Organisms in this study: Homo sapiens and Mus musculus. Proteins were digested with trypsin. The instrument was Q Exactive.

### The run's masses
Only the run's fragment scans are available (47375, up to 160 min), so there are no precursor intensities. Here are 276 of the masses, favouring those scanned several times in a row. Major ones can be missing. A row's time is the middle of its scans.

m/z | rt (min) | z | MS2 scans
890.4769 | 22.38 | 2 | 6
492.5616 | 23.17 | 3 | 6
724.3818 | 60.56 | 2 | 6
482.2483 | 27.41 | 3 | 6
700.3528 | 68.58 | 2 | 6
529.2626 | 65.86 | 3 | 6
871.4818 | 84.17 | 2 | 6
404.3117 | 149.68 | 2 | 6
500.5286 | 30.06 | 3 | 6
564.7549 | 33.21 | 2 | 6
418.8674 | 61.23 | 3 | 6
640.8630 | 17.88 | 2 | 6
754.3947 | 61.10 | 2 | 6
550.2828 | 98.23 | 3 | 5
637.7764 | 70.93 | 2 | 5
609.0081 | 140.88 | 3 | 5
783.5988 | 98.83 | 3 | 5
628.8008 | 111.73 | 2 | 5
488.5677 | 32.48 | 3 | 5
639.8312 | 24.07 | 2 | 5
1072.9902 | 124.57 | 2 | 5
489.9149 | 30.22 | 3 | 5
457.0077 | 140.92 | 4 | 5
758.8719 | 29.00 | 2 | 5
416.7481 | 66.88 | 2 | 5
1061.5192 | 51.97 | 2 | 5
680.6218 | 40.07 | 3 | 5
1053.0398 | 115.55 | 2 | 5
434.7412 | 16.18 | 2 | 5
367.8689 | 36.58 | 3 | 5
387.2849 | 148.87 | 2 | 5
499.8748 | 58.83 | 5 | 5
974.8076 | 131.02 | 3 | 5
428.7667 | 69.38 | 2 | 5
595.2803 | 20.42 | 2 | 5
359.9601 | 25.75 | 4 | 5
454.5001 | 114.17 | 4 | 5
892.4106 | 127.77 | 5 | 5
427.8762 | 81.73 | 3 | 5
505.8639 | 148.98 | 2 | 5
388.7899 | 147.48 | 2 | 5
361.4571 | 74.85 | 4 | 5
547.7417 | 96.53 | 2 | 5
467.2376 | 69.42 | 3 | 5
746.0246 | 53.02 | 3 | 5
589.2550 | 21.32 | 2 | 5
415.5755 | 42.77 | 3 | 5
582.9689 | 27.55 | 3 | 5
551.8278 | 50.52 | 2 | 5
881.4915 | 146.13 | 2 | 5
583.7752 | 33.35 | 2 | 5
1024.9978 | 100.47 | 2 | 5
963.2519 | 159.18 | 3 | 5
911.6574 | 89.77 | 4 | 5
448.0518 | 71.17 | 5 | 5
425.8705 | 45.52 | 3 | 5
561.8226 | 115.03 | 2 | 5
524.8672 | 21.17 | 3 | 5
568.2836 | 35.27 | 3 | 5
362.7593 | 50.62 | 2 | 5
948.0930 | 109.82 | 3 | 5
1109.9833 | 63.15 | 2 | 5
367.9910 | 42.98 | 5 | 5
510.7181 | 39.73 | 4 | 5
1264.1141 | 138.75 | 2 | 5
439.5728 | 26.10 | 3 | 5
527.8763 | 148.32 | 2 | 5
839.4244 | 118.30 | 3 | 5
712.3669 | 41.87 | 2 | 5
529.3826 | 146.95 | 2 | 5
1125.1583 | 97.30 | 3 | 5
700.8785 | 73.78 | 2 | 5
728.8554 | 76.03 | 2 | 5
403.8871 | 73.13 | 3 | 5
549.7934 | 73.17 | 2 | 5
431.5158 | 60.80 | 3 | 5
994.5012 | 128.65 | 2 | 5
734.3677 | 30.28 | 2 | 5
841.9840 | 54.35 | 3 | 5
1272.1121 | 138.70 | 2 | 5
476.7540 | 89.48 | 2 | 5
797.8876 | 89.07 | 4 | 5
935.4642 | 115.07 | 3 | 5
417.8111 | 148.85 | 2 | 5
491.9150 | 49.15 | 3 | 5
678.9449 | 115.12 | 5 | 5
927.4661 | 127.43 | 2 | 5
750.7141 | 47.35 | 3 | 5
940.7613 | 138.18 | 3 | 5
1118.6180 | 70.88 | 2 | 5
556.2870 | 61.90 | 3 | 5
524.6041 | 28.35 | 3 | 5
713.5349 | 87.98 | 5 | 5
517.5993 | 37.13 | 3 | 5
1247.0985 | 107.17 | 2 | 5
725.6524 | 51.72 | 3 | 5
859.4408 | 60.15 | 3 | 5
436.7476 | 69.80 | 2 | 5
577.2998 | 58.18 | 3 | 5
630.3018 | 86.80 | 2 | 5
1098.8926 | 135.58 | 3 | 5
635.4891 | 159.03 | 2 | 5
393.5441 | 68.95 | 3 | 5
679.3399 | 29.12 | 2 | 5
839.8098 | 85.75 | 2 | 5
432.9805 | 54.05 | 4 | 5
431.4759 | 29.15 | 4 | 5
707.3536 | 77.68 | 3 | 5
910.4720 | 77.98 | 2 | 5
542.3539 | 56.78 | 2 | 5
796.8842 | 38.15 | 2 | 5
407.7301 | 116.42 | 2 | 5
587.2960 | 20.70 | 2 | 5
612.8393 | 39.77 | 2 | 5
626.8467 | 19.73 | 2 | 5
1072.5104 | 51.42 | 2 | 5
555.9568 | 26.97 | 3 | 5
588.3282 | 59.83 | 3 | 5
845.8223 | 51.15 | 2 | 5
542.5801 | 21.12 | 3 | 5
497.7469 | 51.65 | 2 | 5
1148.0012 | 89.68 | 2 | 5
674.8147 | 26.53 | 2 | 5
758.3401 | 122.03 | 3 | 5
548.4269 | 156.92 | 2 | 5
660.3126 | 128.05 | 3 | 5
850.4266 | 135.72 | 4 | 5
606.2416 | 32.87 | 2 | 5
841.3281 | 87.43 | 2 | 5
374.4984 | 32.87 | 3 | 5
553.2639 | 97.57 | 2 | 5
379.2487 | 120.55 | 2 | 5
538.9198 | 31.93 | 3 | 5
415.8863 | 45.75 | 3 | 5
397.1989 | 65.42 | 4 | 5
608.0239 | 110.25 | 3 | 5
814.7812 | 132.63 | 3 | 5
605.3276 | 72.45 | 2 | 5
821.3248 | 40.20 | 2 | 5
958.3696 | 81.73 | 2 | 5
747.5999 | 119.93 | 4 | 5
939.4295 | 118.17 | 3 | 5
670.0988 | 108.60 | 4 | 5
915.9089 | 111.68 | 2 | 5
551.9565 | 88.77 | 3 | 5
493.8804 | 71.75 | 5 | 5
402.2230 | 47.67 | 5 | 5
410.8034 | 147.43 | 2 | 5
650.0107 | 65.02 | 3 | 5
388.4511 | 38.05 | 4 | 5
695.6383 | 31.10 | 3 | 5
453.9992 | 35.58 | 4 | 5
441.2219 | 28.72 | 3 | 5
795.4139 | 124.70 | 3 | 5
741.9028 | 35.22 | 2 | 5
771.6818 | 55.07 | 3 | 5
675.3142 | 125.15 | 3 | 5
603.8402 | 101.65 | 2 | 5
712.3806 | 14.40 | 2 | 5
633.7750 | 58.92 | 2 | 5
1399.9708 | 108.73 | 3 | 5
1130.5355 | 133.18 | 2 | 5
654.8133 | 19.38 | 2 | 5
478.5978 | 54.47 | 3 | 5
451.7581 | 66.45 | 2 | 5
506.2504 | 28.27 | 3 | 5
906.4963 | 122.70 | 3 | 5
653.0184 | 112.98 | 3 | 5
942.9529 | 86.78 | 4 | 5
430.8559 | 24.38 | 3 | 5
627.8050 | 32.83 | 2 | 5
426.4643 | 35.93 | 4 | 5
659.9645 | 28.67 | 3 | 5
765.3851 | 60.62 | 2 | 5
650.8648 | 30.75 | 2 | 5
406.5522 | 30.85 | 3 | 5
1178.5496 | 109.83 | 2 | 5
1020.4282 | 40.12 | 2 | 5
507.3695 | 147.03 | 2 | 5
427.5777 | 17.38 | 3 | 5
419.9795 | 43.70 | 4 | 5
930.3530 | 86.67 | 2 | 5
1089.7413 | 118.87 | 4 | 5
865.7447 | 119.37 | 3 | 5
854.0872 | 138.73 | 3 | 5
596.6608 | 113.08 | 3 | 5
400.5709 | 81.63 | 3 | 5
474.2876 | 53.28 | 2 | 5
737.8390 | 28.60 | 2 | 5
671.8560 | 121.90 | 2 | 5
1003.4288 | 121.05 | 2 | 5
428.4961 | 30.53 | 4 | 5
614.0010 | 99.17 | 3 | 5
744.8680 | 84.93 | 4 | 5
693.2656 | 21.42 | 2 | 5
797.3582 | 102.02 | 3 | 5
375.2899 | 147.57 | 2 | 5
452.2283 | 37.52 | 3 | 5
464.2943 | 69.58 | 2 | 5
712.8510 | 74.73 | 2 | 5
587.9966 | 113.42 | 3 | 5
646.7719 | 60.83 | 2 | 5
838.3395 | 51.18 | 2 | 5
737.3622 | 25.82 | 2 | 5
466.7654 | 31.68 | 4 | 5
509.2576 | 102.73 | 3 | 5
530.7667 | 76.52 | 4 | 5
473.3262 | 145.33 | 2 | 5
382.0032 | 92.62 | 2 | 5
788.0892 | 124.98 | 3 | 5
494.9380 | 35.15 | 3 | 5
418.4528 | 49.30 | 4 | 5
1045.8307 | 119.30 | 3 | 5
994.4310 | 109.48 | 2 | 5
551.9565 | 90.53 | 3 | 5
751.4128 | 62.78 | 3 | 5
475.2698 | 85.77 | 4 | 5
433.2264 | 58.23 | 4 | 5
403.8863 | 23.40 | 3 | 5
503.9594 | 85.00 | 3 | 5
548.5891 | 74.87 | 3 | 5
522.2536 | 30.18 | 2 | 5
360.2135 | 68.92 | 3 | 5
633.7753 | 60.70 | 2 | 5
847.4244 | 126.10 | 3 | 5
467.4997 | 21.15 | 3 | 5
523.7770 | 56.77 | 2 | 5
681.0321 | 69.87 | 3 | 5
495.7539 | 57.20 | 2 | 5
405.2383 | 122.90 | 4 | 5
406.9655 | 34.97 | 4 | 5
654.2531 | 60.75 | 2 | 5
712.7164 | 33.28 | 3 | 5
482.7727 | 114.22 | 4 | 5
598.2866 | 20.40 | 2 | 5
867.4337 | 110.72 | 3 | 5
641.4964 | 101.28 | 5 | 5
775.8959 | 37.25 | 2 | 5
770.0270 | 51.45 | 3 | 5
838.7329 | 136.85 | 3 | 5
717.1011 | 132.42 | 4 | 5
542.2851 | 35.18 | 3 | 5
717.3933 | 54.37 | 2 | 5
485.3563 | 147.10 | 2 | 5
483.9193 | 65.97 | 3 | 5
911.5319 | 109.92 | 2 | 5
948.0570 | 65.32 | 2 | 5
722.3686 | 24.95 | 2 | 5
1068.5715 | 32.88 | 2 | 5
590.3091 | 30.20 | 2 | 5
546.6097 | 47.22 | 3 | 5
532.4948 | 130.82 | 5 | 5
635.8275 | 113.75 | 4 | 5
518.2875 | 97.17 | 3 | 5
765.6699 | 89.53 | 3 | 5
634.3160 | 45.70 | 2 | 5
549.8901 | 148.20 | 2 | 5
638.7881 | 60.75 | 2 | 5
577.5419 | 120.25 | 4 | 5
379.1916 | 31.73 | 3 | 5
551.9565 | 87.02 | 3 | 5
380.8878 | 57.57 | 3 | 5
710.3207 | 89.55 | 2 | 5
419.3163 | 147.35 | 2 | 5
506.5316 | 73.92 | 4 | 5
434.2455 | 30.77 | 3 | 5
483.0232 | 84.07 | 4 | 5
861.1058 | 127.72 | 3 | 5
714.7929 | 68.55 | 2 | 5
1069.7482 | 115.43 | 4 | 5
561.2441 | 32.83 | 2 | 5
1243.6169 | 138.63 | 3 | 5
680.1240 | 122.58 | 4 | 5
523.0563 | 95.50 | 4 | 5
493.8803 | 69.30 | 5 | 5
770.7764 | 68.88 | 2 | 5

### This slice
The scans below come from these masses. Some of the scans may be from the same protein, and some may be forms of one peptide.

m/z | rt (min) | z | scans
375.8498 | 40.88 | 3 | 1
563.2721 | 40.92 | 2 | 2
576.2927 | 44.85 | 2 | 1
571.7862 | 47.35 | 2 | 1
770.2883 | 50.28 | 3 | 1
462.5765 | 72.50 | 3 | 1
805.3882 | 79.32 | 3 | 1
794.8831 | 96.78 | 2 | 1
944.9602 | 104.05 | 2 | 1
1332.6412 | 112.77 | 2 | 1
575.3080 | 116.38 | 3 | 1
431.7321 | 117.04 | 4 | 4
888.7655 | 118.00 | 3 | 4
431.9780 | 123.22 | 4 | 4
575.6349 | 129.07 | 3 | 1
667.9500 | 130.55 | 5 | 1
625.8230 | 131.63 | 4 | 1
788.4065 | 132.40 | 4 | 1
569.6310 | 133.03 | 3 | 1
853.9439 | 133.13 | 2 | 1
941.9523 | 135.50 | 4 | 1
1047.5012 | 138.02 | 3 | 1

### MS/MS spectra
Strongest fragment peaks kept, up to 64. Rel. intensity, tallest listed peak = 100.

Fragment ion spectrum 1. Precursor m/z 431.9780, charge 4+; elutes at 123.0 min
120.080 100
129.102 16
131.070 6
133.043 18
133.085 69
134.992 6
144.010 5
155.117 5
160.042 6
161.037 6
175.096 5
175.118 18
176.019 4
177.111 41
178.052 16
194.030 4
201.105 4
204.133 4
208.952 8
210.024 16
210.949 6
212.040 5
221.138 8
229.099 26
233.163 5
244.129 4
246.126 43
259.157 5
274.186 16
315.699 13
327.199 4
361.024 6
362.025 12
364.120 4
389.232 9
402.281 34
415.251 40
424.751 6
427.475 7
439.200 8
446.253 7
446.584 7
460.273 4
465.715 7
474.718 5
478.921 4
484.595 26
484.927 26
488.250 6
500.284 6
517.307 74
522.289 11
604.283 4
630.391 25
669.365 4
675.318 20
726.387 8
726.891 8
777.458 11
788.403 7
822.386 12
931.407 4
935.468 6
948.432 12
Fragment matches: 175.12 -> y1+ +R; 274.19 -> y2+ +V; 402.28 -> y3+ +K; 517.31 -> y4+ +D; 259.16 -> y4++; 630.39 -> y5+ +I; 315.70 -> y5++; 777.46 -> y6+ +F; 389.23 -> y6++; 424.75 -> y7++ +A; 460.27 -> y8++ +A; 669.37 -> y11++ +N[Deamidated]RF; 446.58 -> y11+++; 726.39 -> y12++ +N; 484.60 -> y12+++; 522.29 -> y13+++ +L; 439.20 -> b7++; 948.43 -> b8+ +A; 474.72 -> b8++; 500.28 -> y4-NH3+; 931.41 -> b8-NH3+; 465.72 -> b8-H2O++; 133.04 -> a1+; 246.13 -> a2+; 427.48 -> precursor-H2O++++; 244.13 -> internal DK; 446.25 -> internal RFAA; 120.08 -> immonium F; 484.93 -> y12+++ isotope; 726.89 -> y12++ isotope
Possible sequences:
* C[Carbamidomethyl]LNN[Deamidated]RFAAFIDKVR, probability 75%
* C[Carbamidomethyl]LN[Deamidated]NRFAAFIDKVR, probability 20%

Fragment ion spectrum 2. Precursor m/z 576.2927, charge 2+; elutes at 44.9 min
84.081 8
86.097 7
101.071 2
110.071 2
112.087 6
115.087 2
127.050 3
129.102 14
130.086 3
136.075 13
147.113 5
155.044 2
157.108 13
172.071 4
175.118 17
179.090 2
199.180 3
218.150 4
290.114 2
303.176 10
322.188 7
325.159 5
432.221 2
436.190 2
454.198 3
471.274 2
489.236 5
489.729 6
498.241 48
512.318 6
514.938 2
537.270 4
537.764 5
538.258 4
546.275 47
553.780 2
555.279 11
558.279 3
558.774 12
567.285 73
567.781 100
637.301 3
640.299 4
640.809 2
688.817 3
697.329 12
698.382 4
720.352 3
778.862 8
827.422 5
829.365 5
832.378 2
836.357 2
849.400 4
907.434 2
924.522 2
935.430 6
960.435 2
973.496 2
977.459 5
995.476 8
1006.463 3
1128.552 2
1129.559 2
Fragment matches: 175.12 -> y1+ +R; 303.18 -> y2+ +Q; 432.22 -> y3+ +E; 995.48 -> y8+; 498.24 -> y8++; 720.35 -> b6+; 849.40 -> b7+ +E; 977.46 -> b8+ +Q; 489.24 -> b8++; 157.11 -> y1-H2O+; 489.73 -> y8-NH3++; 832.38 -> b7-NH3+; 960.44 -> b8-NH3+; 567.29 -> precursor-H2O++; 567.78 -> precursor-NH3++; 86.10 -> immonium L/I; 101.07 -> immonium Q; 112.09 -> immonium R-NH3
Possible sequences:
* RLLEGEEQR plus a sodium ion in place of a proton (+21.982 Da), site not determined, probability 90%

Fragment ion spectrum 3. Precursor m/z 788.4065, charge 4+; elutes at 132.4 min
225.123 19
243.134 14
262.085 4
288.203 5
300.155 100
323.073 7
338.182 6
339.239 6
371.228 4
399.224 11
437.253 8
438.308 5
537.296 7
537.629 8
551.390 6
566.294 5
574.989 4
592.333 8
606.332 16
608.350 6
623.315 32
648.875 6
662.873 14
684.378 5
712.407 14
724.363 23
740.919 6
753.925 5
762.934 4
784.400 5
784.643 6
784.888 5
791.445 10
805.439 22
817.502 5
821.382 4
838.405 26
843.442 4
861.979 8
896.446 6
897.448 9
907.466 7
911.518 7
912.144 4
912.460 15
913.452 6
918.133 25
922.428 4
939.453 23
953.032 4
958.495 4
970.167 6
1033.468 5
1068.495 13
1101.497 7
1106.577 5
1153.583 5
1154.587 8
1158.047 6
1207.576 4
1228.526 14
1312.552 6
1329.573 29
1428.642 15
Fragment matches: 338.18 -> y2+ +YR; 437.25 -> y3+ +V; 566.29 -> y4+ +E; 623.32 -> y5+ +G; 724.36 -> y6+ +T; 838.41 -> y7+ +N; 939.45 -> y8+ +T; 1068.50 -> y9+ +E; 1228.53 -> y10+ +C[Carbamidomethyl]; 1329.57 -> y11+ +T; 1428.64 -> y12+ +V; 1101.50 -> y19++; 1158.05 -> y20++ +L; 1207.58 -> y21++ +V; 918.13 -> y24+++ +PIK; 970.17 -> y26+++ +GV; 243.13 -> b2+ +[Acetyl]-SI; 300.16 -> b3+ +G; 399.22 -> b4+ +V; 805.44 -> b15++; 537.30 -> b15+++; 861.98 -> b16++ +I; 574.99 -> b16+++; 911.52 -> b17++ +V; 1106.58 -> b20++ +TC[Carbamidomethyl]E; 821.38 -> y7-NH3+; 922.43 -> y8-NH3+; 1312.55 -> y11-NH3+; 225.12 -> b2-H2O+; 953.03 -> b18-H2O++; 371.23 -> a4+; 262.09 -> internal TC[Carbamidomethyl]; 339.24 -> internal PIK; 438.31 -> internal VPIK; 551.39 -> internal PIKVL; 537.63 -> b15+++ isotope
Possible sequences:
* [Acetyl]-SIGVPIKVLHEAEGHIVTC[Carbamidomethyl]ETNTGEVYR, probability 99%

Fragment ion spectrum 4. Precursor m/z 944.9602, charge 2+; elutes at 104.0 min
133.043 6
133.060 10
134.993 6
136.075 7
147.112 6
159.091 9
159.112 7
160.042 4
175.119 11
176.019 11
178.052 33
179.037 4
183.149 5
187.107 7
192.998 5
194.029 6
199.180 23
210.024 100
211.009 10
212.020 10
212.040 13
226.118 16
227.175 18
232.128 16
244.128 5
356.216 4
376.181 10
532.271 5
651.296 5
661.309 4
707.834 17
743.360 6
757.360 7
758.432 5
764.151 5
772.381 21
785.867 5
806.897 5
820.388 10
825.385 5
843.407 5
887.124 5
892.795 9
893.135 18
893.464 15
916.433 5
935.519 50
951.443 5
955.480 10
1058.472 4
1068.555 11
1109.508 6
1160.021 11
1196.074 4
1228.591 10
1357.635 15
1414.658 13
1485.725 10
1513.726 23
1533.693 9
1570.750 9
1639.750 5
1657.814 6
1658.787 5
Fragment matches: 133.06 -> y1+ +N; 232.13 -> y2+ +V; 376.18 -> y4+ +GS; 532.27 -> y6+ +GV; 661.31 -> y7+ +E; 1533.69 -> y14+; 227.18 -> b2+ +LL; 356.22 -> b3+ +E; 955.48 -> b8+; 1068.56 -> b9+ +L; 1228.59 -> b10+ +C[Carbamidomethyl]; 1357.64 -> b11+ +E; 1414.66 -> b12+ +G; 707.83 -> b12++; 1513.73 -> b13+ +V; 757.36 -> b13++; 1570.75 -> b14+ +G; 820.39 -> b15-H2O++; 199.18 -> a2+; 1485.73 -> a13+; 226.12 -> internal VGS-H2O; 244.13 -> internal VGS; 133.04 -> immonium C(cam)
Possible sequences:
* LLEGEEQRLC[Carbamidomethyl]EGVGSVN, probability 99%

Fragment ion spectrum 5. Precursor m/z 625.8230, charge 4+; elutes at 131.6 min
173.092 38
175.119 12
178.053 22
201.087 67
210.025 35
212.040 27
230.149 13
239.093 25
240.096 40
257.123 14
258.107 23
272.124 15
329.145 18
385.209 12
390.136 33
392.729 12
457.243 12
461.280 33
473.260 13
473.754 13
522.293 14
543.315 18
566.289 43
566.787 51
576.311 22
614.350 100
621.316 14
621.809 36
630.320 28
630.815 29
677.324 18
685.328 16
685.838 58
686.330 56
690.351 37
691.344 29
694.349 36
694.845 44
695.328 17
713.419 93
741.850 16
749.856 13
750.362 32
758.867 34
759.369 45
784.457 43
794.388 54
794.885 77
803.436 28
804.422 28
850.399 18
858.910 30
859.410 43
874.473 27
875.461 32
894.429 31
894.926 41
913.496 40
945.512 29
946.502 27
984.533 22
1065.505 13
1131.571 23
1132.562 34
Fragment matches: 461.28 -> y4+; 576.31 -> y5+ +D; 690.35 -> y6+ +N; 803.44 -> y7+ +L; 874.47 -> y8+ +A; 945.51 -> y9+ +A; 473.26 -> y9++; 1131.57 -> y11+ +GE; 566.29 -> y11++; 630.32 -> y12++ +Q; 694.35 -> y13++ +Q; 758.87 -> y14++ +E; 794.39 -> y15++ +A; 858.91 -> y16++ +E; 894.43 -> y17++ +A; 230.15 -> b2+ +TK; 543.32 -> b5+ +LEA; 614.35 -> b6+ +A; 713.42 -> b7+ +V; 784.46 -> b8+ +A; 392.73 -> b8++; 913.50 -> b9+ +E; 984.53 -> b10+ +A; 621.32 -> b12++ +EQ; 621.81 -> y12-NH3++; 685.84 -> y13-NH3++; 749.86 -> y14-H2O++; 750.36 -> y14-NH3++; 850.40 -> y16-NH3++; 173.09 -> internal EA-CO; 201.09 -> internal EA; 240.10 -> internal EQ-H2O; 257.12 -> internal QQ; 258.11 -> internal EQ; 272.12 -> internal EAA; 329.15 -> internal AEQ; 385.21 -> internal LEAA; 566.79 -> y11++ isotope; 694.85 -> y13++ isotope; 759.37 -> y14++ isotope; 794.89 -> y15++ isotope; 859.41 -> y16++ isotope; 894.93 -> y17++ isotope
Possible sequences:
* TKLEAAVAEAEQQGEAALNDARSK, probability 99%

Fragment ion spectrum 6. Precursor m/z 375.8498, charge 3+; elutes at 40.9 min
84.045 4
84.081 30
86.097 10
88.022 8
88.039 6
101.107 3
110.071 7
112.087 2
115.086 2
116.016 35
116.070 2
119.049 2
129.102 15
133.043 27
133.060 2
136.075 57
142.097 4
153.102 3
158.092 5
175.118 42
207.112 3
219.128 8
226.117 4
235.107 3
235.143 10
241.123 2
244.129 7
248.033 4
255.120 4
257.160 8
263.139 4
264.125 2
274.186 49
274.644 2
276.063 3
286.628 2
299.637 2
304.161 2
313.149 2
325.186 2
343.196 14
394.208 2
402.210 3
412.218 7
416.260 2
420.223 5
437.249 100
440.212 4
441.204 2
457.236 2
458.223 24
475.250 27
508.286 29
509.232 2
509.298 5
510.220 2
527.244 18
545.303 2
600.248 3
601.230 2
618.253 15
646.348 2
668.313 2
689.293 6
Fragment matches: 175.12 -> y1+ +R; 274.19 -> y2+ +V; 437.25 -> y3+ +Y; 219.13 -> y3++; 508.29 -> y4+ +A; 668.31 -> y5+ +C[Carbamidomethyl]; 244.13 -> b2+ +KD; 343.20 -> b3+ +V; 458.22 -> b4+ +D; 618.25 -> b5+ +C[Carbamidomethyl]; 689.29 -> b6+ +A; 158.09 -> y1-NH3+; 257.16 -> y2-NH3+; 420.22 -> y3-NH3+; 226.12 -> b2-H2O+; 325.19 -> b3-H2O+; 440.21 -> b4-H2O+; 600.25 -> b5-H2O+; 601.23 -> b5-NH3+; 101.11 -> a1+; 207.11 -> internal AY-CO; 235.11 -> internal AY; 235.14 -> internal YV-CO; 263.14 -> internal YV; 276.06 -> internal DC[Carbamidomethyl]; 84.08 -> immonium K-NH3; 88.04 -> immonium D; 112.09 -> immonium R-NH3; 133.04 -> immonium C(cam); 136.08 -> immonium Y
Possible sequences:
* KDVDC[Carbamidomethyl]AYVR, probability 99%

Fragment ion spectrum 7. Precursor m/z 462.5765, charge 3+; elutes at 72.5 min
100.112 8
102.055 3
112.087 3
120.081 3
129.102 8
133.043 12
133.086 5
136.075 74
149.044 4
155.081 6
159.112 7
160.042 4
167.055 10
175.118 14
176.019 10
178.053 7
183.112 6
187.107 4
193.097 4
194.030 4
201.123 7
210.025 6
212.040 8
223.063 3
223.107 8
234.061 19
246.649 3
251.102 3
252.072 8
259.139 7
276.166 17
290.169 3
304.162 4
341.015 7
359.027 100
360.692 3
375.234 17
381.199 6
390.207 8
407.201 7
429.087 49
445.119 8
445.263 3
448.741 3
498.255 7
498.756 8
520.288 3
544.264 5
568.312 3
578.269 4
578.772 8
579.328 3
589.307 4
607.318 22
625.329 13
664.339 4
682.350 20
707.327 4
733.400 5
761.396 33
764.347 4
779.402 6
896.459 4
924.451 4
Fragment matches: 175.12 -> y1+ +R; 276.17 -> y2+ +T; 375.23 -> y3+ +V; 625.33 -> y5+ +YS; 682.35 -> y6+ +G; 779.40 -> y7+ +P; 390.21 -> y7++; 568.31 -> y10++ +RIS; 251.10 -> b2+ +SY; 407.20 -> b3+ +R; 520.29 -> b4+ +I; 607.32 -> b5+ +S; 304.16 -> b5++; 761.40 -> b7+ +PG; 381.20 -> b7++; 924.45 -> b8+ +Y; 259.14 -> y2-NH3+; 664.34 -> y6-H2O+; 589.31 -> b5-H2O+; 223.11 -> a2+; 579.33 -> a5+; 733.40 -> a7+; 896.46 -> a8+; 155.08 -> internal PG; 159.11 -> internal SV-CO; 183.11 -> internal IS-H2O; 187.11 -> internal SV; 201.12 -> internal IS; 112.09 -> immonium R-NH3; 136.08 -> immonium Y
Possible sequences:
* SYRISPGYSVTR, probability 99%

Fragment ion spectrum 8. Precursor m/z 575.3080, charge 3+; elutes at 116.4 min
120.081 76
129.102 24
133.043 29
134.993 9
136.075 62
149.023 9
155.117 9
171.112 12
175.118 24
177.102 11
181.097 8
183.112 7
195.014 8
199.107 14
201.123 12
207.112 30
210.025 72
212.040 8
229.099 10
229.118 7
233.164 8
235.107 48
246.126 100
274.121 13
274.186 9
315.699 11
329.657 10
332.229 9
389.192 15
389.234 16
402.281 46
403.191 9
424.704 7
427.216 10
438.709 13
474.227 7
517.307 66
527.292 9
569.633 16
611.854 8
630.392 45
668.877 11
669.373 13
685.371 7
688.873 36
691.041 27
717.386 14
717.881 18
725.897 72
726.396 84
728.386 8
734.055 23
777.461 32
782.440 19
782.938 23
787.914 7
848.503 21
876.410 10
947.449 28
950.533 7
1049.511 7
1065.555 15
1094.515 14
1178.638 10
Fragment matches: 175.12 -> y1+ +R; 274.19 -> y2+ +V; 402.28 -> y3+ +K; 517.31 -> y4+ +D; 630.39 -> y5+ +I; 315.70 -> y5++; 777.46 -> y6+ +F; 389.23 -> y6++; 848.50 -> y7+ +A; 611.85 -> y10++ +RFA; 668.88 -> y11++ +N; 725.90 -> y12++ +N; 782.44 -> y13++ +L; 274.12 -> b2+ +C[Carbamidomethyl]L; 329.66 -> b5++ +NNR; 403.19 -> b6++ +F; 876.41 -> b7+ +A; 438.71 -> b7++; 947.45 -> b8+ +A; 474.23 -> b8++; 1094.52 -> b9+ +F; 717.39 -> y12-NH3++; 133.04 -> a1+; 246.13 -> a2+; 569.63 -> precursor-NH3+++; 201.12 -> internal ID-CO; 229.12 -> internal ID; 120.08 -> immonium F; 669.37 -> y11++ isotope; 726.40 -> y12++ isotope; 782.94 -> y13++ isotope
Possible sequences:
* C[Carbamidomethyl]LNNRFAAFIDKVR, probability 99%

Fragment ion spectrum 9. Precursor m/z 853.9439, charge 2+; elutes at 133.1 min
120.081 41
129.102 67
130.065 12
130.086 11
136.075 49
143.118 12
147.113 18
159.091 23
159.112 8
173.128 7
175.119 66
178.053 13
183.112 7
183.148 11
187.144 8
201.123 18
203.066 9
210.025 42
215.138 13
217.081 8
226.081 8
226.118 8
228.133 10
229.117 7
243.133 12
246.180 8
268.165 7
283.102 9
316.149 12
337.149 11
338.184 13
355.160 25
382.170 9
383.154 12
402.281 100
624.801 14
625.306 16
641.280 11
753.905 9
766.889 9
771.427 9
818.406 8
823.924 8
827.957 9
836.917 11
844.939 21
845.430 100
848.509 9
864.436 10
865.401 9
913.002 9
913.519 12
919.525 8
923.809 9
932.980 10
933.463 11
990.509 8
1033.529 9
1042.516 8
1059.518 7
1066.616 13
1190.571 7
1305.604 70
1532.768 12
Fragment matches: 175.12 -> y1+ +R; 402.28 -> y3+ +KV; 848.51 -> y7+; 919.53 -> y8+ +A; 1066.62 -> y9+ +F; 641.28 -> b5+; 1190.57 -> b10+; 1305.60 -> b11+ +D; 1532.77 -> b13+ +KV; 766.89 -> b13++; 844.94 -> precursor-H2O++; 845.43 -> precursor-NH3++; 201.12 -> internal ID-CO; 229.12 -> internal ID; 120.08 -> immonium F
Possible sequences:
* C[Carbamidomethyl]LN[Ammonia-loss]NRFAAFIDKVR, probability 20%
* C[Carbamidomethyl]LNN[Ammonia-loss]RFAAFIDKVR, probability 20%
* other, probability 60%

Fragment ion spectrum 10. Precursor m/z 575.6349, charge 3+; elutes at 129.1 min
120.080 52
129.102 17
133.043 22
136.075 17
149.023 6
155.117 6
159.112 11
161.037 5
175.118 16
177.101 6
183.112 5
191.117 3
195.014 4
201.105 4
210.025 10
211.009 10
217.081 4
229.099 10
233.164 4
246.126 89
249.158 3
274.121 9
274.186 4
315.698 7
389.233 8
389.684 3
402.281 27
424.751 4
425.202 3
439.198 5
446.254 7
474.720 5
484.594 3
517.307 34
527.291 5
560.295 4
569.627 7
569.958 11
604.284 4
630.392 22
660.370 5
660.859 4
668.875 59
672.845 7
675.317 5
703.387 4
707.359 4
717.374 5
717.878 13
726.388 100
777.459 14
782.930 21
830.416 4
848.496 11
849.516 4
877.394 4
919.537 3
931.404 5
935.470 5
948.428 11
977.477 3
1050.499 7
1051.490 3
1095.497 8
Against scan 8, this peptide measures about 0.98 Da heavier. Recurring here: scan 8's y3+, y4+, y5+, y5++, y6+, y6++, y7+ and y11++. Moved by the same mass, divided by the ion's charge: scan 8's b7+ to 877.39, b7++ to 439.20, b8+ to 948.43, b8++ to 474.72, b9+ to 1095.50.
Fragment matches: 175.12 -> y1+ +R; 274.19 -> y2+ +V; 402.28 -> y3+ +K; 517.31 -> y4+ +D; 630.39 -> y5+ +I; 315.70 -> y5++; 777.46 -> y6+ +F; 389.23 -> y6++; 848.50 -> y7+ +A; 424.75 -> y7++; 919.54 -> y8+ +A; 668.88 -> y11++ +NRF; 446.25 -> y11+++; 726.39 -> y12++ +N[Deamidated]; 484.59 -> y12+++; 782.93 -> y13++ +L; 274.12 -> b2+ +C[Carbamidomethyl]L; 877.39 -> b7+; 439.20 -> b7++; 948.43 -> b8+ +A; 474.72 -> b8++; 1095.50 -> b9+ +F; 717.88 -> y12-NH3++; 931.40 -> b8-NH3+; 133.04 -> a1+; 246.13 -> a2+; 569.63 -> precursor-H2O+++; 569.96 -> precursor-NH3+++; 120.08 -> immonium F
Possible sequences:
* C[Carbamidomethyl]LN[Deamidated]NRFAAFIDKVR, probability 98%

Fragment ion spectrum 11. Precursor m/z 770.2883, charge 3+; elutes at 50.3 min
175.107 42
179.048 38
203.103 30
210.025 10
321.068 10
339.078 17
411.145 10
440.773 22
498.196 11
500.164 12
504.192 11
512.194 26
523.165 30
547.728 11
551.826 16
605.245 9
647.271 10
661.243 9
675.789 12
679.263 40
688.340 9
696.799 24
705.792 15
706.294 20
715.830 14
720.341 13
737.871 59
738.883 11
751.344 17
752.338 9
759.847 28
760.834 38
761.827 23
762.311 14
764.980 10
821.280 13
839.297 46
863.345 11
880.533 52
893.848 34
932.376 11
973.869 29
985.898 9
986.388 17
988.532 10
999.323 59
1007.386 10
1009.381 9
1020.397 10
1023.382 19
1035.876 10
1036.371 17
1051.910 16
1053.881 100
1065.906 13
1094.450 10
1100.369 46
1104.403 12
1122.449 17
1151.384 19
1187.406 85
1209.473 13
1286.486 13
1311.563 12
Fragment matches: 179.05 -> y1+ +C[Carbamidomethyl]; 839.30 -> y6+; 1286.49 -> y10+; 893.85 -> y14++; 1053.88 -> y16++ +C[Carbamidomethyl]C[Carbamidomethyl]; 1104.40 -> y17++ +T; 203.10 -> b2+ +TT; 523.17 -> b4+ +C[Carbamidomethyl]C[Carbamidomethyl]; 679.26 -> b5+ +R; 863.35 -> b7+ +PS; 1023.38 -> b8+ +C[Carbamidomethyl]; 512.19 -> b8++; 973.87 -> b15++; 1065.91 -> b17++ +PS; 821.28 -> y6-H2O+; 411.15 -> y6-H2O++; 175.11 -> a2+
Possible sequences:
* TTC[Carbamidomethyl]C[Carbamidomethyl]RPSC[Carbamidomethyl]C[Carbamidomethyl]ISSC[Carbamidomethyl]C[Carbamidomethyl]RPSC[Carbamidomethyl], probability 99%

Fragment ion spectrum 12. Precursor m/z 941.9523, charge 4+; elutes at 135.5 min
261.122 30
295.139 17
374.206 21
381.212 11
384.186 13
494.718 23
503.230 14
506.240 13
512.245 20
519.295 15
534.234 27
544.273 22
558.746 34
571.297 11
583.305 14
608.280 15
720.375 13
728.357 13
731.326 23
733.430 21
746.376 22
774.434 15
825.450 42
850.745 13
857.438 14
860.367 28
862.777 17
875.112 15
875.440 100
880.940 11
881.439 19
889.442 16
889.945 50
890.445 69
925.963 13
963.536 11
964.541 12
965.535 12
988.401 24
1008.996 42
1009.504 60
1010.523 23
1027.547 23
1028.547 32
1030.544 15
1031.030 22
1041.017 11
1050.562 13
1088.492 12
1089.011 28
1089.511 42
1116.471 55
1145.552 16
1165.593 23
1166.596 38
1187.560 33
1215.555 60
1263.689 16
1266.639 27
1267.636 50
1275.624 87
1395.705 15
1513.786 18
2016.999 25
Fragment matches: 774.43 -> y6+; 1263.69 -> y10+; 1513.79 -> y12+ +SY; 2017.00 -> y16+; 1009.00 -> y16++; 1089.01 -> y17++ +C[Carbamidomethyl]; 1145.55 -> y18++ +L; 850.75 -> y20+++ +PY; 571.30 -> b4+; 731.33 -> b5+ +C[Carbamidomethyl]; 860.37 -> b6+ +E; 494.72 -> b7++ +Q; 558.75 -> b8++ +Q; 1215.56 -> b9+ +V; 608.28 -> b9++; 1187.56 -> a9+; 374.21 -> internal PYL; 534.23 -> internal PYLC[Carbamidomethyl]; 1009.50 -> y16++ isotope; 1089.51 -> y17++ isotope
Possible sequences:
* IRDWC[Carbamidomethyl]EQQVPYLC[Carbamidomethyl]PDYQSYFQTIEELQKK, probability 90%

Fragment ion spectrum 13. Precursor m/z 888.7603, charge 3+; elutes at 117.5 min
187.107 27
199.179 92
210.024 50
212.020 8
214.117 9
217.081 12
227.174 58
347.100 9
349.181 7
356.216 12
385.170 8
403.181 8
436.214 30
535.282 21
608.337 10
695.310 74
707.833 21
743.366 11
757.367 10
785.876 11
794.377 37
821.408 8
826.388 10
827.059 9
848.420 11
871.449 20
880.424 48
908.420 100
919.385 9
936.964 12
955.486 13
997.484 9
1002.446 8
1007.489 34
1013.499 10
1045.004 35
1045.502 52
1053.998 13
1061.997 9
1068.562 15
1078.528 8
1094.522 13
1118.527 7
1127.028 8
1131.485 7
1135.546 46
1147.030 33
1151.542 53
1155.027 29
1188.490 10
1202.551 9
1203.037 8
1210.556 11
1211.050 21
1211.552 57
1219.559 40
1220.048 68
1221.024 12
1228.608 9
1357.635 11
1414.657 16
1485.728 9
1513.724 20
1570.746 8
Against scan 4, the neutral mass is about 775.35 Da heavier. Recurring here: scan 4's b8+, b9+, b11+, b12+, b12++, b13+, b13++ and b14+. Moved by the same mass: that scan's y1+ to 908.42 (y8+ here), y2+ to 1007.49 (y9+ here), y4+ to 1151.54 (y11+ here).
Fragment matches: 349.18 -> y3+ +SSR; 436.21 -> y4+ +S; 535.28 -> y5+ +V; 695.31 -> y6+ +C[Carbamidomethyl]; 794.38 -> y7+ +V; 908.42 -> y8+ +N; 1007.49 -> y9+ +V; 1094.52 -> y10+ +S; 1151.54 -> y11+ +G; 997.48 -> y18++; 1062.00 -> y19++ +E; 1155.03 -> y21++ +GE; 1219.56 -> y22++ +E; 227.17 -> b2+ +LL; 356.22 -> b3+ +E; 955.49 -> b8+; 1068.56 -> b9+ +L; 1357.64 -> b11+ +C[Carbamidomethyl]E; 1414.66 -> b12+ +G; 707.83 -> b12++; 1513.72 -> b13+ +V; 757.37 -> b13++; 1570.75 -> b14+ +G; 785.88 -> b14++; 199.18 -> a2+; 1485.73 -> a13+; 187.11 -> internal SV; 214.12 -> internal VN; 347.10 -> internal C[Carbamidomethyl]EG
Possible sequences:
* LLEGEEQRLC[Carbamidomethyl]EGVGSVNVC[Carbamidomethyl]VSSSR, probability 99%

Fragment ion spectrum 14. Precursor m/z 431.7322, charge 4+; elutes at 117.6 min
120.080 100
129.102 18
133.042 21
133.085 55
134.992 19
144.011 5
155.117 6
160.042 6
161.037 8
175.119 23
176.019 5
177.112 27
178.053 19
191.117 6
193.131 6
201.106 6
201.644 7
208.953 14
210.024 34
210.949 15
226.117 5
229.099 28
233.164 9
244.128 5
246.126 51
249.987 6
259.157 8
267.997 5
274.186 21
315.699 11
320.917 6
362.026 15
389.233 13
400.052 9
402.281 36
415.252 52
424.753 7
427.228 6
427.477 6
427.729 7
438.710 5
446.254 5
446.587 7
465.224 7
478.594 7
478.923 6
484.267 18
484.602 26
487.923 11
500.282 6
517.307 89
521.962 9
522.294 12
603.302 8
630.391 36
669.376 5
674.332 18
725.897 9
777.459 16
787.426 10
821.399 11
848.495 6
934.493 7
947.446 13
The same neutral mass as scan 8, in a different charge state. Recurring here: that scan's y3+, y4+, y5+, y5++, y6+, y6++, y7+ and y12++.
Fragment matches: 175.12 -> y1+ +R; 274.19 -> y2+ +V; 402.28 -> y3+ +K; 201.64 -> y3++; 517.31 -> y4+ +D; 259.16 -> y4++; 630.39 -> y5+ +I; 315.70 -> y5++; 777.46 -> y6+ +F; 389.23 -> y6++; 848.50 -> y7+ +A; 424.75 -> y7++; 446.25 -> y11+++; 725.90 -> y12++ +N; 484.27 -> y12+++; 521.96 -> y13+++ +L; 438.71 -> b7++; 947.45 -> b8+ +A; 193.13 -> y3-NH3++; 500.28 -> y4-NH3+; 465.22 -> b8-H2O++; 133.04 -> a1+; 246.13 -> a2+; 427.23 -> precursor-H2O++++; 427.48 -> precursor-NH3++++; 244.13 -> internal DK; 120.08 -> immonium F; 427.73 -> precursor-NH3++++ isotope; 446.59 -> y11+++ isotope; 484.60 -> y12+++ isotope; 522.29 -> y13+++ isotope
Possible sequences:
* C[Carbamidomethyl]LNNRFAAFIDKVR, probability 99%

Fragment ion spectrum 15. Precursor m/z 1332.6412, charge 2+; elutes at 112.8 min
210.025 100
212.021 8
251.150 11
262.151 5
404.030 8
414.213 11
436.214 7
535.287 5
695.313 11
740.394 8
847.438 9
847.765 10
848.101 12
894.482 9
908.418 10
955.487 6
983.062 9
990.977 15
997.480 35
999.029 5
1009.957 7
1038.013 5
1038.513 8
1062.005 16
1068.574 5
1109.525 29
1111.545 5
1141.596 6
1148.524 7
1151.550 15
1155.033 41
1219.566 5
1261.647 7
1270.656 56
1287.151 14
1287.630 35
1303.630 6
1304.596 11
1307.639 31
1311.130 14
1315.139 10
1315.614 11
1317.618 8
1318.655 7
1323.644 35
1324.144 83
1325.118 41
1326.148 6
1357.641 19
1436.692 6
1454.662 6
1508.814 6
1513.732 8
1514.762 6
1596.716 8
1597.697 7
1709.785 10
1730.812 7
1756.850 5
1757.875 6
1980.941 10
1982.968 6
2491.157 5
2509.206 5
Same neutral mass as scan 13, at another charge, but 5 min earlier. Recurring here: that scan's y5+, y6+, y8+, y11+, y18++, y19++, y21++ and y22++.
Fragment matches: 262.15 -> y2+ +SR; 436.21 -> y4+ +SS; 535.29 -> y5+ +V; 695.31 -> y6+ +C[Carbamidomethyl]; 908.42 -> y8+ +NV; 1151.55 -> y11+ +GSV; 1307.64 -> y13+ +GV; 1436.69 -> y14+ +E; 1596.72 -> y15+ +C[Carbamidomethyl]; 1709.79 -> y16+ +L; 997.48 -> y18++ +QR; 1062.01 -> y19++ +E; 1155.03 -> y21++ +GE; 1219.57 -> y22++ +E; 955.49 -> b8+; 1068.57 -> b9+ +L; 1357.64 -> b11+ +C[Carbamidomethyl]E; 1513.73 -> b13+ +GV; 1756.85 -> b16+ +GSV; 1323.64 -> precursor-H2O++; 1324.14 -> precursor-NH3++; 414.21 -> internal EQR
Possible sequences:
* LLEGEEQRLC[Carbamidomethyl]EGVGSVNVC[Carbamidomethyl]VSSSR, probability 99%

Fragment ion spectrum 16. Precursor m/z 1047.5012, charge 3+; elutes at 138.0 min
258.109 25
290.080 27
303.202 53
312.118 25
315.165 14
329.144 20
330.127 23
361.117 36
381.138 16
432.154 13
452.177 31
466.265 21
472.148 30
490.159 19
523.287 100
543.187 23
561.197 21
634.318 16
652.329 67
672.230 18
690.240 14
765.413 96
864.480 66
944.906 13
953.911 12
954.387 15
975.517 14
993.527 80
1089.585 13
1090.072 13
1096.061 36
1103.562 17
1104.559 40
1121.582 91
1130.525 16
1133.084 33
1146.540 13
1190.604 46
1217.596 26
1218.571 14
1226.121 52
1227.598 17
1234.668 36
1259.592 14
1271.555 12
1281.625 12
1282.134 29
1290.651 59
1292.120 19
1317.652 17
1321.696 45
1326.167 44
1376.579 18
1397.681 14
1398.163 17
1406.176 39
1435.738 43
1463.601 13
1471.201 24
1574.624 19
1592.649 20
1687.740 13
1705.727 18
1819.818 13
Fragment matches: 652.33 -> y5+; 765.41 -> y6+ +L; 864.48 -> y7+ +V; 993.53 -> y8+ +E; 1121.58 -> y9+ +Q; 1234.67 -> y10+ +L; 1321.70 -> y11+ +S; 1435.74 -> y12+ +N; 1089.59 -> y19++; 1133.08 -> y20++ +S; 1190.60 -> y21++ +D; 1226.12 -> y22++ +A; 1290.65 -> y23++ +E; 1326.17 -> y24++ +A; 1406.18 -> y25++ +C[Carbamidomethyl]; 330.13 -> b3+ +EAE; 490.16 -> b4+ +C[Carbamidomethyl]; 561.20 -> b5+ +A; 690.24 -> b6+ +E; 1376.58 -> b13+; 1463.60 -> b14+ +S; 1592.65 -> b15+ +E; 1705.73 -> b16+ +L; 953.91 -> b18++ +NS; 975.52 -> y8-H2O+; 1104.56 -> y9-NH3+; 1217.60 -> y22-NH3++; 1281.63 -> y23-H2O++; 1282.13 -> y23-NH3++; 1317.65 -> y24-NH3++; 1397.68 -> y25-NH3++; 312.12 -> b3-H2O+; 472.15 -> b4-H2O+; 543.19 -> b5-H2O+; 672.23 -> b6-H2O+; 1271.56 -> b12-H2O+; 1574.62 -> b15-H2O+; 1687.74 -> b16-H2O+; 944.91 -> b18-H2O++; 258.11 -> internal QE; 290.08 -> internal EC[Carbamidomethyl]; 315.17 -> internal LNS; 361.12 -> internal AEC[Carbamidomethyl]; 432.15 -> internal AEC[Carbamidomethyl]A
Possible sequences:
* EAEC[Carbamidomethyl]AEADSGRLSSELNSLQEVLEGYKR, probability 99%

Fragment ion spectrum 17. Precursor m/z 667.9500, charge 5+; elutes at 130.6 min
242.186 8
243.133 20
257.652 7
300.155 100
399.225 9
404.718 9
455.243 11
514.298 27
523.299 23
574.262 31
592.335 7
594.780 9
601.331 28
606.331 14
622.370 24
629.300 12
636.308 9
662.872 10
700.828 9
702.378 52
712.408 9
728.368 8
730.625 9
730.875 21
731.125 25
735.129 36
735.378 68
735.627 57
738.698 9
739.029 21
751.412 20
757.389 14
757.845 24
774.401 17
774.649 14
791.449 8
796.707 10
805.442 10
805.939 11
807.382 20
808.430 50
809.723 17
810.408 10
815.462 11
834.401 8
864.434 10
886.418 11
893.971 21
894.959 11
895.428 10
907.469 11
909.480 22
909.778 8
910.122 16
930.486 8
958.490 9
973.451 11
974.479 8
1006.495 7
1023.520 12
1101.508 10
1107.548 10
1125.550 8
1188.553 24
Relative to scan 3, the neutral mass is about 185.12 Da heavier. The peaks in common include that scan's b2+, b3+, b4+ and b15++. Moved by the same mass: that scan's y2+ to 523.30 (y4+ here), y3+ to 622.37 (y5+ here), y4+ to 751.41 (y6+ here), y5+ to 808.43 (y7+ here), y6+ to 909.48 (y8+ here).
Fragment matches: 523.30 -> y4+; 622.37 -> y5+ +V; 751.41 -> y6+ +E; 808.43 -> y7+ +G; 404.72 -> y7++; 909.48 -> y8+ +T; 455.24 -> y8++; 1023.52 -> y9+ +N; 757.85 -> y13++; 807.38 -> y14++ +V; 909.78 -> y24+++; 243.13 -> b2+ +[Acetyl]-SI; 300.16 -> b3+ +G; 399.23 -> b4+ +V; 805.44 -> b15++; 1006.50 -> y9-NH3+; 1107.55 -> y10-NH3+; 805.94 -> b15++ isotope
Possible sequences:
* [Acetyl]-SIGVPIKVLHEAEGHIVTC[Carbamidomethyl]ETNTGEVYRGK, probability 90%
Probably mixed in: HSSVYPTQEELEAVQNMVSHTER, charge 4, m/z 668.57; its peaks: 574.26 -> b5+; 629.30 -> y5+; 728.37 -> y6+; 973.45 -> y8+; 1101.51 -> y9+

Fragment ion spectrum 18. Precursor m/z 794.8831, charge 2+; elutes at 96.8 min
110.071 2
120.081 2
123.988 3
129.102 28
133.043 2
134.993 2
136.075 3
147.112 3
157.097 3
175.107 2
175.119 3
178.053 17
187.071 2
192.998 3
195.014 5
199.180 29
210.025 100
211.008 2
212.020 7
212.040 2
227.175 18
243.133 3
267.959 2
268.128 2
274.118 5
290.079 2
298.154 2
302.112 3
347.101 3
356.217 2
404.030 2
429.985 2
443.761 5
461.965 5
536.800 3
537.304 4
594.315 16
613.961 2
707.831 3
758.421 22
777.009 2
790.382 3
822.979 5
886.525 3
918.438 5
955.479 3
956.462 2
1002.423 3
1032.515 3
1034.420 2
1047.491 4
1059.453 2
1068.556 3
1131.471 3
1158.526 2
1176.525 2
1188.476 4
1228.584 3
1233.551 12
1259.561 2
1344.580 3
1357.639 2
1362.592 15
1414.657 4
Compared with scan 4, this peptide measures about 300.15 Da lighter. Recurring here: scan 4's b2+, b3+, b8+, b9+, b10+, b11+, b12+ and b12++. Moved by the same mass: that scan's y14+ to 1233.55 (y11+ here).
Fragment matches: 175.11 -> y2+ +VG; 790.38 -> y7+; 918.44 -> y8+ +Q; 1047.49 -> y9+ +E; 1176.53 -> y10+ +E; 1233.55 -> y11+ +G; 1362.59 -> y12+ +E; 227.18 -> b2+ +LL; 356.22 -> b3+ +E; 955.48 -> b8+; 1068.56 -> b9+ +L; 1228.58 -> b10+ +C[Carbamidomethyl]; 1357.64 -> b11+ +E; 1414.66 -> b12+ +G; 707.83 -> b12++; 157.10 -> y2-H2O+; 1158.53 -> y10-H2O+; 1344.58 -> y12-H2O+; 199.18 -> a2+; 347.10 -> internal C[Carbamidomethyl]EG; 133.04 -> immonium C(cam)
Possible sequences:
* LLEGEEQRLC[Carbamidomethyl]EGVG, probability 99%

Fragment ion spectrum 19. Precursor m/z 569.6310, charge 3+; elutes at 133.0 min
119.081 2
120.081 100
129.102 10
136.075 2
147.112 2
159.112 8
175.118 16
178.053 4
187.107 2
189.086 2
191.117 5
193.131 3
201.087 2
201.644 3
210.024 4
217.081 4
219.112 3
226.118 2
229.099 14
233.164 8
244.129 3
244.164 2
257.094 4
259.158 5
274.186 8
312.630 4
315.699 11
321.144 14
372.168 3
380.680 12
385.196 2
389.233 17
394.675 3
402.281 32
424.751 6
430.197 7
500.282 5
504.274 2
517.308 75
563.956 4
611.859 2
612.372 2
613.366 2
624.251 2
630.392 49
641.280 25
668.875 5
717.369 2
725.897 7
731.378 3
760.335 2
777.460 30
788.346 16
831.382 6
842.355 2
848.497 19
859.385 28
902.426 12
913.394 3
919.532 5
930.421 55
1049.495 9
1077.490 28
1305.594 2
Against scan 14, the neutral mass is about 17.03 Da lighter. The peaks in common include that scan's y4++, y5+, y5++, y6+, y6++, y7+, y7++ and y12++. Shifted by that mass, divided by the ion's charge: that scan's b7++ to 430.20, b8+ to 930.42.
Fragment matches: 175.12 -> y1+ +R; 274.19 -> y2+ +V; 402.28 -> y3+ +K; 201.64 -> y3++; 517.31 -> y4+ +D; 259.16 -> y4++; 630.39 -> y5+ +I; 315.70 -> y5++; 777.46 -> y6+ +F; 389.23 -> y6++; 848.50 -> y7+ +A; 424.75 -> y7++; 919.53 -> y8+ +A; 611.86 -> y10++ +RF; 668.88 -> y11++ +N; 725.90 -> y12++ +N; 257.09 -> b2+ +C[Pyro-carbamidomethyl]L; 641.28 -> b5+ +NNR; 321.14 -> b5++; 788.35 -> b6+ +F; 394.68 -> b6++; 859.39 -> b7+ +A; 430.20 -> b7++; 930.42 -> b8+ +A; 1077.49 -> b9+ +F; 1305.59 -> b11+ +ID; 193.13 -> y3-NH3++; 500.28 -> y4-NH3+; 613.37 -> y5-NH3+; 624.25 -> b5-NH3+; 312.63 -> b5-NH3++; 842.36 -> b7-NH3+; 913.39 -> b8-NH3+; 229.10 -> a2+; 902.43 -> a8+; 1049.50 -> a9+; 563.96 -> precursor-NH3+++; 191.12 -> internal FA-CO; 219.11 -> internal FA; 244.13 -> internal DK; 120.08 -> immonium F
Possible sequences:
* C[Pyro-carbamidomethyl]LNNRFAAFIDKVR, probability 75%
* other, probability 25%

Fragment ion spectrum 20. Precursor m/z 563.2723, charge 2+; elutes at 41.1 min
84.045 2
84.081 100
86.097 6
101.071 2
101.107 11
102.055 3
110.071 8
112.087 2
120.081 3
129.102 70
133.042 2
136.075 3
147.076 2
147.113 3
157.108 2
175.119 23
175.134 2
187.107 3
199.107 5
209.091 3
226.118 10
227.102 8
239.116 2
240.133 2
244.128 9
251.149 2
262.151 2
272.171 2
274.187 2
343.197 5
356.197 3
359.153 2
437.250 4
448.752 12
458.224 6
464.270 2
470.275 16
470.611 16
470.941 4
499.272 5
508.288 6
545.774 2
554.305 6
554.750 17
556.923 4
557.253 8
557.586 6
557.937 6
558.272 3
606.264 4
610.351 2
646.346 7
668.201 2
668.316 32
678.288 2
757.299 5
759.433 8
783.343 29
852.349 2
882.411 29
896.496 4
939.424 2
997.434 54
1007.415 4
The same neutral mass as scan 6, in a different charge state and at about the same time. Shared peaks include that scan's b2+, b3+, b4+, y1+, y2+, y3+, y4+ and y5+.
Fragment matches: 175.12 -> y1+ +R; 274.19 -> y2+ +V; 437.25 -> y3+ +Y; 508.29 -> y4+ +A; 668.32 -> y5+ +C[Carbamidomethyl]; 783.34 -> y6+ +D; 882.41 -> y7+ +V; 997.43 -> y8+ +D; 244.13 -> b2+ +KD; 343.20 -> b3+ +V; 458.22 -> b4+ +D; 852.35 -> b7+ +C[Carbamidomethyl]AY; 157.11 -> y1-H2O+; 226.12 -> b2-H2O+; 227.10 -> b2-NH3+; 101.11 -> a1+; 84.08 -> immonium K-NH3; 112.09 -> immonium R-NH3; 133.04 -> immonium C(cam); 136.08 -> immonium Y
Possible sequences:
* KDVDC[Carbamidomethyl]AYVR, probability 99%

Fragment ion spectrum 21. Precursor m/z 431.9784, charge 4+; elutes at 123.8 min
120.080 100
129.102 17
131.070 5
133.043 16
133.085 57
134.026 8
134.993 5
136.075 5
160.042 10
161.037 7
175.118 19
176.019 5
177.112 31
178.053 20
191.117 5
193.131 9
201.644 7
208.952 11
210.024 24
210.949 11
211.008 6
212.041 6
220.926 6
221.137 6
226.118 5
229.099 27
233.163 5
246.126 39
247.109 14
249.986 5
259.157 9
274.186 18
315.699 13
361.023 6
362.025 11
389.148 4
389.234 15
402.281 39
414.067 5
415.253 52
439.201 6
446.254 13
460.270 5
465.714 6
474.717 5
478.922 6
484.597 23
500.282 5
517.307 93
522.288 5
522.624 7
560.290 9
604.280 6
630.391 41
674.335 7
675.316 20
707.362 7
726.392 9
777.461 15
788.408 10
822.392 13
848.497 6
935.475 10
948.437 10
Same neutral mass as scan 10, in a different charge state, but 5 min earlier. The peaks in common include scan 10's y5+, y5++, y6+, y6++, y7+, y11+++, y12++ and y12+++.
Fragment matches: 175.12 -> y1+ +R; 274.19 -> y2+ +V; 402.28 -> y3+ +K; 201.64 -> y3++; 517.31 -> y4+ +D; 259.16 -> y4++; 630.39 -> y5+ +I; 315.70 -> y5++; 777.46 -> y6+ +F; 389.23 -> y6++; 848.50 -> y7+ +A; 460.27 -> y8++ +A; 446.25 -> y11+++ +NRF; 726.39 -> y12++ +N[Deamidated]; 484.60 -> y12+++; 522.29 -> y13+++ +L; 389.15 -> b3+ +C[Carbamidomethyl]LN[Deamidated]; 439.20 -> b7++; 948.44 -> b8+ +A; 474.72 -> b8++; 193.13 -> y3-NH3++; 500.28 -> y4-NH3+; 465.71 -> b8-H2O++; 133.04 -> a1+; 246.13 -> a2+; 120.08 -> immonium F; 522.62 -> y13+++ isotope
Possible sequences:
* C[Carbamidomethyl]LN[Deamidated]NRFAAFIDKVR, probability 75%
* C[Carbamidomethyl]LNN[Deamidated]RFAAFIDKVR, probability 20%

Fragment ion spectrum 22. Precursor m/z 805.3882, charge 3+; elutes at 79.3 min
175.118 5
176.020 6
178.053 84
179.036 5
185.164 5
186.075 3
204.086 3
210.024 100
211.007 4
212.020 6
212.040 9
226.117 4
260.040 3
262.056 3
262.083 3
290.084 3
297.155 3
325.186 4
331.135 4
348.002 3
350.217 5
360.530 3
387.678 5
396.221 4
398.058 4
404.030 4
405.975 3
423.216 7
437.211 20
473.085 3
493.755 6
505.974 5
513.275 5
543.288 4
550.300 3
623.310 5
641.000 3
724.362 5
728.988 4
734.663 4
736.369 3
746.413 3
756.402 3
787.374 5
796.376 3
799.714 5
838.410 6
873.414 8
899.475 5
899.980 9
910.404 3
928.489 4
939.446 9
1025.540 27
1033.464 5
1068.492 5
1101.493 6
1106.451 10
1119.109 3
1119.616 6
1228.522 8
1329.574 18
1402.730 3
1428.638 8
Against scan 3, this peptide measures about 736.45 Da lighter. Recurring here: scan 3's y6+, y7+, y8+, y9+, y10+, y11+, y12+ and y19++. Shifted by that mass, divided by the ion's charge: scan 3's b15++ to 437.21 (b8++ here), b16++ to 493.76 (b9++ here), b17++ to 543.29 (b10++ here).
Fragment matches: 175.12 -> y1+ +R; 623.31 -> y5+; 724.36 -> y6+ +T; 838.41 -> y7+ +N; 939.45 -> y8+ +T; 1068.49 -> y9+ +E; 1228.52 -> y10+ +C[Carbamidomethyl]; 1329.57 -> y11+ +T; 1428.64 -> y12+ +V; 1101.49 -> y19++; 734.66 -> y19+++; 350.22 -> b3+ +VLH; 550.30 -> b5+ +EA; 736.37 -> b7+ +EG; 873.41 -> b8+ +H; 437.21 -> b8++; 493.76 -> b9++ +I; 543.29 -> b10++ +V; 185.16 -> a2+; 799.71 -> precursor-NH3+++
Possible sequences:
* VLHEAEGHIVTC[Carbamidomethyl]ETNTGEVYR, probability 99%

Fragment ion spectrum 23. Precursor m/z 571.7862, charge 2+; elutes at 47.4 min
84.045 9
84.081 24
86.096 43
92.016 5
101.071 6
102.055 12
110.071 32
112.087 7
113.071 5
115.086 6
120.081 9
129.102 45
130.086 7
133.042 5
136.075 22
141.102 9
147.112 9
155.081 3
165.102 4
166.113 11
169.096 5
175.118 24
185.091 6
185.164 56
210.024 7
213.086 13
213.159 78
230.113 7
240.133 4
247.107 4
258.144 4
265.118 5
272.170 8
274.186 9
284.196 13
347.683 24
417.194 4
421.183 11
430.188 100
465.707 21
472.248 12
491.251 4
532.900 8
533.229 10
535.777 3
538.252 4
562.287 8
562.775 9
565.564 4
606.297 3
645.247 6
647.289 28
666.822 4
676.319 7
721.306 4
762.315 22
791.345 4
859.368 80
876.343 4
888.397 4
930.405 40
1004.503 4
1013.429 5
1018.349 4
Fragment matches: 175.12 -> y1+ +R; 272.17 -> y2+ +P; 647.29 -> y5+ +SC[Carbamidomethyl]Q; 762.32 -> y6+ +D; 859.37 -> y7+ +P; 430.19 -> y7++; 930.41 -> y8+ +A; 465.71 -> y8++; 213.16 -> b2+ +VL; 284.20 -> b3+ +A; 421.18 -> y7-H2O++; 185.16 -> a2+; 562.78 -> precursor-H2O++; 141.10 -> internal AP-CO; 169.10 -> internal AP; 185.09 -> internal PD-CO; 213.09 -> internal PD; 84.05 -> immonium Q-NH3; 86.10 -> immonium L/I; 101.07 -> immonium Q; 112.09 -> immonium R-NH3; 133.04 -> immonium C(cam)
Possible sequences:
* VLAPDSC[Carbamidomethyl]QPR, probability 99%

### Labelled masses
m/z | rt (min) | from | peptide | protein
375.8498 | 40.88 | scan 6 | KDVDC[Carbamidomethyl]AYVR | -
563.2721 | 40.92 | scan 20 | KDVDC[Carbamidomethyl]AYVR | -
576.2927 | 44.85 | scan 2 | RLLEGEEQR with a sodium ion in place of a proton (+21.982 Da) (unlocalised) | KRT86 of Homo sapiens (or a close relative), a contaminant
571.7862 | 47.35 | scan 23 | VLAPDSC[Carbamidomethyl]QPR | -
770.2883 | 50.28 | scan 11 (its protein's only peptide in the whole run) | TTC[Carbamidomethyl]C[Carbamidomethyl]RPSC[Carbamidomethyl]C[Carbamidomethyl]ISSC[Carbamidomethyl]C[Carbamidomethyl]RPSC[Carbamidomethyl] | KRTAP4-3 of Homo sapiens (or a close relative), a contaminant (rests on one peptide)
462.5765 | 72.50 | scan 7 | SYRISPGYSVTR | -
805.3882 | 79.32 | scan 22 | VLHEAEGHIVTC[Carbamidomethyl]ETNTGEVYR | SNRPD3
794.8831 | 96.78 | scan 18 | LLEGEEQRLC[Carbamidomethyl]EGVG | KRT86 of Homo sapiens (or a close relative), a contaminant
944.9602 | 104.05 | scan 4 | LLEGEEQRLC[Carbamidomethyl]EGVGSVN | KRT86 of Homo sapiens (or a close relative), a contaminant
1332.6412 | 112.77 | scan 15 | LLEGEEQRLC[Carbamidomethyl]EGVGSVNVC[Carbamidomethyl]VSSSR | KRT86 of Homo sapiens (or a close relative), a contaminant
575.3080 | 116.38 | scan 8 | C[Carbamidomethyl]LNNRFAAFIDKVR | -
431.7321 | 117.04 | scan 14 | C[Carbamidomethyl]LNNRFAAFIDKVR | -
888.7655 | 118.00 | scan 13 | LLEGEEQRLC[Carbamidomethyl]EGVGSVNVC[Carbamidomethyl]VSSSR | KRT86 of Homo sapiens (or a close relative), a contaminant
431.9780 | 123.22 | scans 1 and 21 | C[Carbamidomethyl]LN[Deamidated]NRFAAFIDKVR (site uncertain) | -
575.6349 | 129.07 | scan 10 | C[Carbamidomethyl]LN[Deamidated]NRFAAFIDKVR | -
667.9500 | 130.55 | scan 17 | [Acetyl]-SIGVPIKVLHEAEGHIVTC[Carbamidomethyl]ETNTGEVYRGK | SNRPD3
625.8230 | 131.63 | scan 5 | TKLEAAVAEAEQQGEAALNDARSK | -
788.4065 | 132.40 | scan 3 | [Acetyl]-SIGVPIKVLHEAEGHIVTC[Carbamidomethyl]ETNTGEVYR | SNRPD3
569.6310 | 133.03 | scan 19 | C[Pyro-carbamidomethyl]LNNRFAAFIDKVR (uncertain) | -
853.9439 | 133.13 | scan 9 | C[Carbamidomethyl]LN[Ammonia-loss]NRFAAFIDKVR (only a guess) | -
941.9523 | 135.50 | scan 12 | IRDWC[Carbamidomethyl]EQQVPYLC[Carbamidomethyl]PDYQSYFQTIEELQKK | -
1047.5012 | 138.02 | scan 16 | EAEC[Carbamidomethyl]AEADSGRLSSELNSLQEVLEGYKR | -

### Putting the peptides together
- Scans 2, 4, 13, 15 and 18: 4 peptides of Keratin, type II cuticular Hb6 (KRT86, O43790, Homo sapiens), a common contaminant. These scans cover residues 408-432 of its 486 residues. Each could also come from a close relative.
- Scans 3, 17 and 22: 3 peptides of Small nuclear ribonucleoprotein Sm D3 (SNRPD3, P62318, Homo sapiens). These scans cover residues 2-31 of its 126 residues.